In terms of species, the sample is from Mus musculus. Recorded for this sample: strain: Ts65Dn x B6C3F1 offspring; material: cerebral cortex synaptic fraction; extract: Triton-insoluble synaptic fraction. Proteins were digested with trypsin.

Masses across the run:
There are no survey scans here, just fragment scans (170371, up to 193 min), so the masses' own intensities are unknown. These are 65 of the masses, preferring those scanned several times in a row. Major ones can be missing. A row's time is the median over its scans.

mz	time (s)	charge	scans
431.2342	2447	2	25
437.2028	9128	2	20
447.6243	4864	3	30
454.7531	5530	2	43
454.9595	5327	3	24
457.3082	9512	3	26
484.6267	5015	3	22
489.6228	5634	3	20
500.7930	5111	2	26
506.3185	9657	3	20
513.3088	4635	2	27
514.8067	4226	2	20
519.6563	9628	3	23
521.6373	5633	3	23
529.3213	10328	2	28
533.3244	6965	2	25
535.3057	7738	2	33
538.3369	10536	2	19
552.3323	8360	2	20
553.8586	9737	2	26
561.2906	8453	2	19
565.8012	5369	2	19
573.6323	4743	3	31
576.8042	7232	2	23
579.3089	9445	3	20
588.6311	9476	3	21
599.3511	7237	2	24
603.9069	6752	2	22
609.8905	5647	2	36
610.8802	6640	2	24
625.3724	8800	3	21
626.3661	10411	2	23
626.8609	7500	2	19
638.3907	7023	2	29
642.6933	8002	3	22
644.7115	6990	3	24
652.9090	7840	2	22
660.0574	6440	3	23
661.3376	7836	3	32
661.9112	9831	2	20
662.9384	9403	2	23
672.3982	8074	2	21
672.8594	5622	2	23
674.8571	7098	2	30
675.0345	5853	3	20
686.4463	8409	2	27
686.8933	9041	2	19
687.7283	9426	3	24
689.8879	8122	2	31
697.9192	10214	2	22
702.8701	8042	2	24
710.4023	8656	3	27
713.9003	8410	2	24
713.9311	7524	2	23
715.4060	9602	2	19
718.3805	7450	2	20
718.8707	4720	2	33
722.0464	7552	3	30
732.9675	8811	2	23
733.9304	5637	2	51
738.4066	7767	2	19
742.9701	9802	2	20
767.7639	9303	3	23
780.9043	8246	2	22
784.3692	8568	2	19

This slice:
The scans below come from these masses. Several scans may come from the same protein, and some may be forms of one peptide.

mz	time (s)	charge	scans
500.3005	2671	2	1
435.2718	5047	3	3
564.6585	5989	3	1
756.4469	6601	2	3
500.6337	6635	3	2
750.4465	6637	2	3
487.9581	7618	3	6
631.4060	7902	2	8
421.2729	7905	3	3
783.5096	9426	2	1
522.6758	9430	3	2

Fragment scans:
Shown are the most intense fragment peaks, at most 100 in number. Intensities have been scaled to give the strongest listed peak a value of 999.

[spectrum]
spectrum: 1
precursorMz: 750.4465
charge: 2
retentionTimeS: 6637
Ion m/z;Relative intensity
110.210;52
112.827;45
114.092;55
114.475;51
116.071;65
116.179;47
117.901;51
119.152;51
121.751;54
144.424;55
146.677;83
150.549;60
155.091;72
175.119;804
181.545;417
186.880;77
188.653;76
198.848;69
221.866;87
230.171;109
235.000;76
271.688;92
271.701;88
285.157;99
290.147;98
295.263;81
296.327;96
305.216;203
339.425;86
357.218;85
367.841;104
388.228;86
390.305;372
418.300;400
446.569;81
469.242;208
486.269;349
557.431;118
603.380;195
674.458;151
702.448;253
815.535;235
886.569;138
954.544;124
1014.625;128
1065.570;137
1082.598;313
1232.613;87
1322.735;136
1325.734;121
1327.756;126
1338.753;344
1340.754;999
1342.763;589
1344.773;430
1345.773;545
Best candidate: [+304.2071]-IQGVIAQPVDR
P(correct): 99%
Competing matches: none
Peak labels: 175.119 (y1 +R) | 290.147 (y2 +D) | 486.269 (y4 +PV) | 954.544 (y9) | 1082.598 (y10 +Q) | 418.300 (b1 +[+304.2071]-I) | 603.380 (b3 +QG) | 702.448 (b4 +V) | 815.535 (b5 +I) | 886.569 (b6 +A) | 1014.625 (b7 +Q) | 469.242 (y4-17) | 1065.570 (y10-17) | 390.305 (a1) | 674.458 (a4) | 285.157 (internal-QGV) | 305.216 (intact tag)

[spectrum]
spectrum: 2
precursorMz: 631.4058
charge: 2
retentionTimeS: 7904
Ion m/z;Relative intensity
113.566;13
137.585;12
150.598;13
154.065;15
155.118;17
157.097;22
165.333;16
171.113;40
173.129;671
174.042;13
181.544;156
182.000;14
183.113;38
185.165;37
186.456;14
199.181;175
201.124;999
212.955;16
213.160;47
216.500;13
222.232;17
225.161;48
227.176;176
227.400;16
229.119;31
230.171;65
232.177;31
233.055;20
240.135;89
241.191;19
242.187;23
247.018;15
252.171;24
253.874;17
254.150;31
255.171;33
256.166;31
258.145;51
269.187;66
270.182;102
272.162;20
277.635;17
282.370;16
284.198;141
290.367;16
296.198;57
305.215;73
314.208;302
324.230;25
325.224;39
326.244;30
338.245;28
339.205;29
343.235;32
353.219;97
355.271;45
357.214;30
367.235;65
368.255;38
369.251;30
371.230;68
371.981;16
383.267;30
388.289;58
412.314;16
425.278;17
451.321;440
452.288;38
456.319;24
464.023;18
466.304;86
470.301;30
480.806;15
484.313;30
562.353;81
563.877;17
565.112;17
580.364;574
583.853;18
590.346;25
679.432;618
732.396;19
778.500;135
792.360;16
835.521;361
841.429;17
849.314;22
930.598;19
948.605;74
Best candidate: TVLLGVVEK[+304.2071]
P(correct): 99%
Competing matches: none
Peak labels: 451.321 (y1 +K[+304.2071]) | 580.364 (y2 +E) | 679.432 (y3 +V) | 778.500 (y4 +V) | 835.521 (y5 +G) | 948.605 (y6 +L) | 201.124 (b2 +TV) | 314.208 (b3 +L) | 484.313 (b5 +LG) | 562.353 (y2-18) | 930.598 (y6-18) | 183.113 (b2-18) | 296.198 (b3-18) | 466.304 (b5-18) | 173.129 (a2) | 456.319 (a5) | 157.097 (internal-GV) | 171.113 (internal-LG) | 185.165 (internal-VL-28) | 199.181 (internal-LL-28) | 213.160 (internal-VL) | 227.176 (internal-LL) | 229.119 (internal-VE) | 256.166 (internal-GVV) | 270.182 (internal-LGV) | 284.198 (internal-LLG) | 326.244 (internal-VLL) | 369.251 (internal-LGVV) | 383.267 (internal-VLLG) | 305.215 (intact tag)

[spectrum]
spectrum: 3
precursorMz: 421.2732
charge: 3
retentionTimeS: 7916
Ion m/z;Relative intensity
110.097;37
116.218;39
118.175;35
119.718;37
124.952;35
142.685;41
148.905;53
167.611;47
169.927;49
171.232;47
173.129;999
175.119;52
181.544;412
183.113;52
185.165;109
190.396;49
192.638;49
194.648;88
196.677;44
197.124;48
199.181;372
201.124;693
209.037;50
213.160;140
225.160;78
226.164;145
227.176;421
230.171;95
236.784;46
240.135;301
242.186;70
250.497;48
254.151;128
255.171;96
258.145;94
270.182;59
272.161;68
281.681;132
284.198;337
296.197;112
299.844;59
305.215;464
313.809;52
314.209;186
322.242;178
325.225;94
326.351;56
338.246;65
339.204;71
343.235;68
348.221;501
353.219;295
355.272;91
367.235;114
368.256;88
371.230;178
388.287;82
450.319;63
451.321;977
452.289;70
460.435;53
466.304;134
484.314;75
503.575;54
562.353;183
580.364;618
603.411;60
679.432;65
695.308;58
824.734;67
The same neutral mass as scan 2, at another charge and at about the same time. Recurring here: that scan's b2, b3, b5, y1, y2 and y3.
Best candidate: TVLLGVVEK[+304.2071]
P(correct): 98%
Competing matches: none
Peak labels: 451.321 (y1 +K[+304.2071]) | 226.164 (y1^2) | 580.364 (y2 +E) | 679.432 (y3 +V) | 201.124 (b2 +TV) | 314.209 (b3 +L) | 484.314 (b5 +LG) | 562.353 (y2-18) | 281.681 (y2-18^2) | 183.113 (b2-18) | 296.197 (b3-18) | 466.304 (b5-18) | 173.129 (a2) | 185.165 (internal-VL-28) | 199.181 (internal-LL-28) | 213.160 (internal-VL) | 227.176 (internal-LL) | 270.182 (internal-LGV) | 284.198 (internal-LLG) | 305.215 (intact tag)

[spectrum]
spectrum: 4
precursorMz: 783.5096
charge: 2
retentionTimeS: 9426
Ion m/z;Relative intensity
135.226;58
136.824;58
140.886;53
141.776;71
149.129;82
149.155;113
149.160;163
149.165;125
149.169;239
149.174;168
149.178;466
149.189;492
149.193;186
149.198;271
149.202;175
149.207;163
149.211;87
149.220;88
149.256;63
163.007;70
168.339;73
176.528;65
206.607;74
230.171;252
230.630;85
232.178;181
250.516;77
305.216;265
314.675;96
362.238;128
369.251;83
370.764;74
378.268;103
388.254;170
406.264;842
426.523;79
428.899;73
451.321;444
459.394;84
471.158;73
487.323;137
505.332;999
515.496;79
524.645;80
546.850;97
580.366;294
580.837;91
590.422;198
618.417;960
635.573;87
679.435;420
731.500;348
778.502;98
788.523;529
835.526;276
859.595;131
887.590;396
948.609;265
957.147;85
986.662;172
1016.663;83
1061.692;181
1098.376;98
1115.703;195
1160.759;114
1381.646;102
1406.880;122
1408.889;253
Against scan 3, this peptide measures about 304.21 Da heavier. The peaks in common include that scan's y1, y2 and y3. Shifted by that mass: that scan's b2 to 505.332, b3 to 618.417, b5 to 788.523.
Best candidate: [+304.2071]-TVLLGVVEK[+304.2071]
P(correct): 99%
Competing matches: none
Peak labels: 451.321 (y1 +K[+304.2071]) | 580.366 (y2 +E) | 679.435 (y3 +V) | 778.502 (y4 +V) | 835.526 (y5 +G) | 948.609 (y6 +L) | 1061.692 (y7 +L) | 1160.759 (y8 +V) | 406.264 (b1 +[+304.2071]-T) | 505.332 (b2 +V) | 618.417 (b3 +L) | 731.500 (b4 +L) | 788.523 (b5 +G) | 887.590 (b6 +V) | 986.662 (b7 +V) | 1115.703 (b8 +E) | 487.323 (b2-18) | 378.268 (a1) | 590.422 (a3) | 859.595 (a6) | 369.251 (internal-LGVV) | 305.216 (intact tag)

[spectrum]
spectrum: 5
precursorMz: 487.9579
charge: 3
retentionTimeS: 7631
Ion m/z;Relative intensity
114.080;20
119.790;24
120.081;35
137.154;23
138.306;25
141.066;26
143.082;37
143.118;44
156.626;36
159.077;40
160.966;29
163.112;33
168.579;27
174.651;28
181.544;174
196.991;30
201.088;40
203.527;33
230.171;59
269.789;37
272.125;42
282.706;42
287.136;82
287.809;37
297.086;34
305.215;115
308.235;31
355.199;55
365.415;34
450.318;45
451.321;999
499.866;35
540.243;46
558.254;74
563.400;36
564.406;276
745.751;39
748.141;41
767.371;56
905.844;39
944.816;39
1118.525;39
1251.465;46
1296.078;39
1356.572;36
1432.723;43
Best candidate: no reliable match

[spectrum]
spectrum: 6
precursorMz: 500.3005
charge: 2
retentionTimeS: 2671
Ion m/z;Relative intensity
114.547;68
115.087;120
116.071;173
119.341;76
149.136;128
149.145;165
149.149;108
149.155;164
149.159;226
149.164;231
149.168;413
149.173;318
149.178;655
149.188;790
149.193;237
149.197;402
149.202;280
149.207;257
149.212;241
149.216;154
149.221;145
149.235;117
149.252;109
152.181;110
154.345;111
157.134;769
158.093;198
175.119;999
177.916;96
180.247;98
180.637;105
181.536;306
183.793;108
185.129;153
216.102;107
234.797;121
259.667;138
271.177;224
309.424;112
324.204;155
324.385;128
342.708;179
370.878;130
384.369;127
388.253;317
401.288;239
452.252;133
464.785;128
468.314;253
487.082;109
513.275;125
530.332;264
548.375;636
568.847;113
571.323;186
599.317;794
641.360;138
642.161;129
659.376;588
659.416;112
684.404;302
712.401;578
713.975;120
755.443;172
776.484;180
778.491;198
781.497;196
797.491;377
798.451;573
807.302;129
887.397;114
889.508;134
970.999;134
Best candidate: AIREELLR
P(correct): 99%
Competing matches: none
Peak labels: 175.119 (y1 +R) | 401.288 (y3 +LL) | 530.332 (y4 +E) | 659.376 (y5 +E) | 464.785 (y7^2 +IR) | 185.129 (b2 +AI) | 599.317 (b5 +REE) | 712.401 (b6 +L) | 158.093 (y1-17) | 271.177 (y2-17) | 641.360 (y5-18) | 798.451 (y6-17) | 324.204 (b3-17) | 157.134 (a2) | 571.323 (a5) | 684.404 (a6)

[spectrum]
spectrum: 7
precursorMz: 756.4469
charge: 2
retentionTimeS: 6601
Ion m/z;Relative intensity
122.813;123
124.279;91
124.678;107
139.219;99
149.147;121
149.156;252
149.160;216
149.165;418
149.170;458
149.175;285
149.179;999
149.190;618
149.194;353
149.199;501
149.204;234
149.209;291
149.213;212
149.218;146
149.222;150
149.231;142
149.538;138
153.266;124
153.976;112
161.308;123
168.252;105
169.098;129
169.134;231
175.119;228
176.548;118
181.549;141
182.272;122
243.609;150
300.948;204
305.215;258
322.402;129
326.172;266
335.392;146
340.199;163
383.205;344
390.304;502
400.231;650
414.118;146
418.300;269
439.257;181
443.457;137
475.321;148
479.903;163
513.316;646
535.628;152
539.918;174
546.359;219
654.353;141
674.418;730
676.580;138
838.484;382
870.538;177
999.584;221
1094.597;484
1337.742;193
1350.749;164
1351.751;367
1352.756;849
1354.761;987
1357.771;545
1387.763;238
Best candidate: [+304.2071]-IGAQPVEIPAGR
P(correct): 99%
Competing matches: none
Peak labels: 175.119 (y1 +R) | 400.231 (y4 +PAG) | 513.316 (y5 +I) | 838.484 (y8 +PVE) | 1094.597 (y11 +GAQ) | 418.300 (b1 +[+304.2071]-I) | 475.321 (b2 +G) | 546.359 (b3 +A) | 674.418 (b4 +Q) | 870.538 (b6 +PV) | 999.584 (b7 +E) | 383.205 (y4-17) | 390.304 (a1) | 326.172 (internal-PVE) | 439.257 (internal-PVEI) | 305.215 (intact tag)

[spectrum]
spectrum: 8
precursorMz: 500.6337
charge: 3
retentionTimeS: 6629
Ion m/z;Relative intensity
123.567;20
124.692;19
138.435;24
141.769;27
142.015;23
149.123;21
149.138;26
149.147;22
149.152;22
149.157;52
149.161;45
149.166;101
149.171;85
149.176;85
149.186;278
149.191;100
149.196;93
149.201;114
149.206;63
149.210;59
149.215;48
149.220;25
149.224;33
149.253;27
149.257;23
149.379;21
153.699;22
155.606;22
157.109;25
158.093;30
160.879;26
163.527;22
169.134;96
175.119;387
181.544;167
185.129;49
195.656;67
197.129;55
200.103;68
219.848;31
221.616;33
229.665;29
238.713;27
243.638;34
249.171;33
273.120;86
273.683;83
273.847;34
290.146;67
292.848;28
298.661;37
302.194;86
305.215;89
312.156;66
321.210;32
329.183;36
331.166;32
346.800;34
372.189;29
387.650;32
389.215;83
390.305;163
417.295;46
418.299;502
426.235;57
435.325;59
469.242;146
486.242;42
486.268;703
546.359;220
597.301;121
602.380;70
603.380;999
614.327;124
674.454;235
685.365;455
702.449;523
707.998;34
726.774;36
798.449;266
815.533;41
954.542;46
The same neutral mass as scan 1, in a different charge state and at about the same time. Shared peaks include that scan's b1, b3, b4, b5, y1, y2, y4 and y9.
Best candidate: [+304.2071]-IQGVIAQPVDR
P(correct): 99%
Competing matches: none
Peak labels: 175.119 (y1 +R) | 290.146 (y2 +D) | 389.215 (y3 +V) | 486.268 (y4 +P) | 243.638 (y4^2) | 614.327 (y5 +Q) | 685.365 (y6 +A) | 798.449 (y7 +I) | 954.542 (y9 +GV) | 418.299 (b1 +[+304.2071]-I) | 546.359 (b2 +Q) | 603.380 (b3 +G) | 702.449 (b4 +V) | 815.533 (b5 +I) | 157.109 (y1-18) | 158.093 (y1-17) | 273.120 (y2-17) | 372.189 (y3-17) | 469.242 (y4-17) | 597.301 (y5-17) | 298.661 (y5-18^2) | 390.305 (a1) | 674.454 (a4) | 169.134 (internal-PV-28) | 185.129 (internal-IA) | 197.129 (internal-PV) | 200.103 (internal-AQ) | 312.156 (internal-PVD) | 305.215 (intact tag)

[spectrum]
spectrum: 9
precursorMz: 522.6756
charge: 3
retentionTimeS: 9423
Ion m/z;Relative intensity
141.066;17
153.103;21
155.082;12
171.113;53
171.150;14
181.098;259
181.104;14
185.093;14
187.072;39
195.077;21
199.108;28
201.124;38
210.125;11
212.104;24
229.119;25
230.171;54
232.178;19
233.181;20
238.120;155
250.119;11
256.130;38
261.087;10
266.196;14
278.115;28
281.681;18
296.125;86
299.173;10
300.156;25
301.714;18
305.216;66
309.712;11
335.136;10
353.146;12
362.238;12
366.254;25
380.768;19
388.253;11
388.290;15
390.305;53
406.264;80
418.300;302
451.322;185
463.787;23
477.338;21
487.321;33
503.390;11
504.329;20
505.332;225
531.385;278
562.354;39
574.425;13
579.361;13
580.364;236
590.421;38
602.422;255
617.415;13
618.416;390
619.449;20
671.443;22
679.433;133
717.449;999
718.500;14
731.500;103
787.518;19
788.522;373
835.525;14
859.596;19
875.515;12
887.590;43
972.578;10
The same neutral mass as scan 4, at another charge and at about the same time. Recurring here: scan 4's b3, b4, b5, b6, y1, y2, y3 and y5.
Best candidate: [+304.2071]-TVLLGVVEK[+304.2071]
P(correct): 99%
Competing matches: none
Peak labels: 451.322 (y1 +K[+304.2071]) | 580.364 (y2 +E) | 679.433 (y3 +V) | 835.525 (y5 +GV) | 406.264 (b1 +[+304.2071]-T) | 505.332 (b2 +V) | 618.416 (b3 +L) | 731.500 (b4 +L) | 788.522 (b5 +G) | 887.590 (b6 +V) | 562.354 (y2-18) | 281.681 (y2-18^2) | 487.321 (b2-18) | 477.338 (a2) | 590.421 (a3) | 859.596 (a6) | 305.216 (intact tag)

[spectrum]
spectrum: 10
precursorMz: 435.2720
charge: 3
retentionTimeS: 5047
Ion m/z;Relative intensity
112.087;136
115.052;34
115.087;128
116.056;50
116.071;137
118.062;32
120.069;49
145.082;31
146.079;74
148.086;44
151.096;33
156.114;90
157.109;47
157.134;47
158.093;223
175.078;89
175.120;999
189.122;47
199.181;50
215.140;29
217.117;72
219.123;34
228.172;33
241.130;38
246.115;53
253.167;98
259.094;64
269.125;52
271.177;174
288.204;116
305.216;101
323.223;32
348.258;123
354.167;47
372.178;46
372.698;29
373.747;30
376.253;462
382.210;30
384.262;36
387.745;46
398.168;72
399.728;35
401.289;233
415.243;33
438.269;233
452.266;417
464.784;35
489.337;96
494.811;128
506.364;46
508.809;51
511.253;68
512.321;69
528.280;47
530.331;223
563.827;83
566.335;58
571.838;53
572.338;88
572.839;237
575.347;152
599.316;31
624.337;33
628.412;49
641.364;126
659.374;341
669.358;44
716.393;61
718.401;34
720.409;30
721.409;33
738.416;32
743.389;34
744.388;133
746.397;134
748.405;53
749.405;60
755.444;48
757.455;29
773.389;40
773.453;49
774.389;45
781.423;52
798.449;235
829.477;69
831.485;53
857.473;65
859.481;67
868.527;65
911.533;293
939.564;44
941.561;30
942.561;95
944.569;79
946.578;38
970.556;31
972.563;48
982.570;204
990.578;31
Compared with scan 6, this peptide measures about 304.21 Da heavier. The peaks in common include that scan's y1, y3, y4, y5 and y7^2. Shifted by that mass: scan 6's b2 to 489.337.
Best candidate: [+304.2071]-AIREELLR
P(correct): 99%
Competing matches: none
Peak labels: 175.120 (y1 +R) | 288.204 (y2 +L) | 401.289 (y3 +L) | 530.331 (y4 +E) | 659.374 (y5 +E) | 464.784 (y7^2 +IR) | 376.253 (b1 +[+304.2071]-A) | 489.337 (b2 +I) | 323.223 (b3^2 +R) | 387.745 (b4^2 +E) | 452.266 (b5^2 +E) | 508.809 (b6^2 +L) | 157.109 (y1-18) | 158.093 (y1-17) | 271.177 (y2-17) | 384.262 (y3-17) | 512.321 (y4-18) | 641.364 (y5-18) | 798.449 (y6-17) | 399.728 (y6-17^2) | 911.533 (y7-17) | 628.412 (b3-17) | 757.455 (b4-17) | 348.258 (a1) | 259.094 (internal-EE) | 354.167 (internal-EEL-18) | 372.178 (internal-EEL) | 528.280 (internal-IREE) | 112.087 (imm(R-17)) | 305.216 (intact tag)

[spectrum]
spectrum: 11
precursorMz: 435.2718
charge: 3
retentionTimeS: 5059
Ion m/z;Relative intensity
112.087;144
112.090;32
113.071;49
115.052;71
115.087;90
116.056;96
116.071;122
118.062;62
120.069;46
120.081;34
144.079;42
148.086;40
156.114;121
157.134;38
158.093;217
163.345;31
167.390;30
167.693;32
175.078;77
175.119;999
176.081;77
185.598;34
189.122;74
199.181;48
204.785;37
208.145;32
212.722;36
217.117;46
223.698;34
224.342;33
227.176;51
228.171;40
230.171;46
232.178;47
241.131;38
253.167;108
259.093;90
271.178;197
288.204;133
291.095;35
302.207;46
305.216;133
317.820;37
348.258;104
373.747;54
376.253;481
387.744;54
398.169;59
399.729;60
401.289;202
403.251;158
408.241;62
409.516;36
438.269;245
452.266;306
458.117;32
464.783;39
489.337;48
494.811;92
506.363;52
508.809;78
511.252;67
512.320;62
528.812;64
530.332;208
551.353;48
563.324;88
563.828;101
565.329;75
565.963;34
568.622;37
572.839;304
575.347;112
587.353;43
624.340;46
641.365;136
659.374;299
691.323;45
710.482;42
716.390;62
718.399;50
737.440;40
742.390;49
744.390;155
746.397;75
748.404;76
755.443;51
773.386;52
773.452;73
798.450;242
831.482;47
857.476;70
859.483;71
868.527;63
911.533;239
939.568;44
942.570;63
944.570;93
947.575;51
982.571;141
Same precursor as scan 10 and at about the same time. Recurring here: scan 10's b5^2, b6^2, y1, y2, y3, y4, y5 and y7^2.
Best candidate: [+304.2071]-AIREELLR
P(correct): 99%
Competing matches: none
Peak labels: 175.119 (y1 +R) | 288.204 (y2 +L) | 401.289 (y3 +L) | 530.332 (y4 +E) | 659.374 (y5 +E) | 408.241 (y6^2 +R) | 464.783 (y7^2 +I) | 376.253 (b1 +[+304.2071]-A) | 489.337 (b2 +I) | 387.744 (b4^2 +RE) | 452.266 (b5^2 +E) | 508.809 (b6^2 +L) | 158.093 (y1-17) | 271.178 (y2-17) | 512.320 (y4-18) | 641.365 (y5-18) | 798.450 (y6-17) | 399.729 (y6-17^2) | 911.533 (y7-17) | 348.258 (a1) | 199.181 (internal-LL-28) | 227.176 (internal-LL) | 259.093 (internal-EE) | 112.087 (imm(R-17)) | 305.216 (intact tag)

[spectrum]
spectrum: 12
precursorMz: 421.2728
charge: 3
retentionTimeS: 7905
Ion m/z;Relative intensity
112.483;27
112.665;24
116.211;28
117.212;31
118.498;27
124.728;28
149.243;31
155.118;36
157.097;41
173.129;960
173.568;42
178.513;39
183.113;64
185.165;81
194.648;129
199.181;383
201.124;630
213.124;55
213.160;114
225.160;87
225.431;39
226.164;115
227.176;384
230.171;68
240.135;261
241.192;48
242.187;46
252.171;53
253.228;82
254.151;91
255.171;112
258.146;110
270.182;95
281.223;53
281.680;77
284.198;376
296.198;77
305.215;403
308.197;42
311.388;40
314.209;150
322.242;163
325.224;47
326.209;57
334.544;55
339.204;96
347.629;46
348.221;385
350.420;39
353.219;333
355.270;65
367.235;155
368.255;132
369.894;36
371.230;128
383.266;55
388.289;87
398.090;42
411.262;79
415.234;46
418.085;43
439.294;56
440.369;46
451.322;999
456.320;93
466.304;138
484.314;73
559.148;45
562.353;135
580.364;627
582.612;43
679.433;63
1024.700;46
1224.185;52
The same neutral mass as scan 2, at another charge and at about the same time. Shared peaks include scan 2's b2, b3, b5, y1, y2 and y3.
Best candidate: TVLLGVVEK[+304.2071]
P(correct): 95%
Competing matches: none
Peak labels: 451.322 (y1 +K[+304.2071]) | 226.164 (y1^2) | 580.364 (y2 +E) | 679.433 (y3 +V) | 201.124 (b2 +TV) | 314.209 (b3 +L) | 484.314 (b5 +LG) | 562.353 (y2-18) | 281.680 (y2-18^2) | 183.113 (b2-18) | 296.198 (b3-18) | 466.304 (b5-18) | 173.129 (a2) | 456.320 (a5) | 157.097 (internal-GV) | 185.165 (internal-VL-28) | 199.181 (internal-LL-28) | 213.160 (internal-VL) | 227.176 (internal-LL) | 270.182 (internal-LGV) | 284.198 (internal-LLG) | 383.266 (internal-VLLG) | 305.215 (intact tag)

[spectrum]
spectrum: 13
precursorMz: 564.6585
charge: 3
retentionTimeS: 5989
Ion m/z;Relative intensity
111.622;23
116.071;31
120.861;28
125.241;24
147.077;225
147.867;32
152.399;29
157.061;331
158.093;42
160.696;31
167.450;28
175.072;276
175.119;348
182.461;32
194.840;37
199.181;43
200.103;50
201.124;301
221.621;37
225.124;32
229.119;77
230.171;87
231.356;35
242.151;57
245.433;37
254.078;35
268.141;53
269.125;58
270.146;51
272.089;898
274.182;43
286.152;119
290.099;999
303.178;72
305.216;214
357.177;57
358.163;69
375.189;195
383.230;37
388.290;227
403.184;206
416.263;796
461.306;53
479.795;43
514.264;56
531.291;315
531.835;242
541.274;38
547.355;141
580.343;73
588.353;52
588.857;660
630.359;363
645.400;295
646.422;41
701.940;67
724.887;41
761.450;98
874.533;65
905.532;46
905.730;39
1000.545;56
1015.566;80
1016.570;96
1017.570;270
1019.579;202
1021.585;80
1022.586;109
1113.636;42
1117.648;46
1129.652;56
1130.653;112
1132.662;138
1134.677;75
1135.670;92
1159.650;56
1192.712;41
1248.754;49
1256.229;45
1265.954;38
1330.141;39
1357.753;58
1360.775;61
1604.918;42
Best candidate: SSDLINK[+304.2071]VDLQR
P(correct): 99%
Competing matches: none
Peak labels: 175.119 (y1 +R) | 303.178 (y2 +Q) | 416.263 (y3 +L) | 531.291 (y4 +D) | 630.359 (y5 +V) | 531.835 (y6^2 +K[+304.2071]) | 588.857 (y7^2 +N) | 645.400 (y8^2 +I) | 701.940 (y9^2 +L) | 175.072 (b2 +SS) | 290.099 (b3 +D) | 403.184 (b4 +L) | 158.093 (y1-17) | 286.152 (y2-17) | 514.264 (y4-17) | 580.343 (y7-17^2) | 157.061 (b2-18) | 272.089 (b3-18) | 147.077 (a2) | 375.189 (a4) | 201.124 (internal-DL-28) | 229.119 (internal-DL) | 242.151 (internal-LQ) | 357.177 (internal-DLQ) | 547.355 (internal-NK[+304.2071]) | 646.422 (internal-NK[+304.2071]V) | 761.450 (internal-NK[+304.2071]VD) | 305.216 (intact tag)

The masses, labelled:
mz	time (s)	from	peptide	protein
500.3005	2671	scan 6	AIREELLR	Kiaa1549
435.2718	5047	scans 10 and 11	[+304.2071]-AIREELLR	Kiaa1549
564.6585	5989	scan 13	SSDLINK[+304.2071]VDLQR	Kiaa1549
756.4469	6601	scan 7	[+304.2071]-IGAQPVEIPAGR	Kiaa1549
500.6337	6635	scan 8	[+304.2071]-IQGVIAQPVDR	Kiaa1549
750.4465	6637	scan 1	[+304.2071]-IQGVIAQPVDR	Kiaa1549
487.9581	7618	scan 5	no label	-
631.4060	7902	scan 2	TVLLGVVEK[+304.2071]	Kiaa1549
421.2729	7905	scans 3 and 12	TVLLGVVEK[+304.2071]	Kiaa1549
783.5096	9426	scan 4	[+304.2071]-TVLLGVVEK[+304.2071]	Kiaa1549
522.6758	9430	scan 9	[+304.2071]-TVLLGVVEK[+304.2071]	Kiaa1549

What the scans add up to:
- Scans 1, 2, 3, 4, 6, 7, 8, 9, 10, 11, 12 and 13: 5 peptides of UPF0606 protein KIAA1549 (Kiaa1549, Q68FD9). These scans cover residues 1162-1170, 1245-1256, 1265-1275, 1823-1834 and 1920-1927 of its 1940 residues.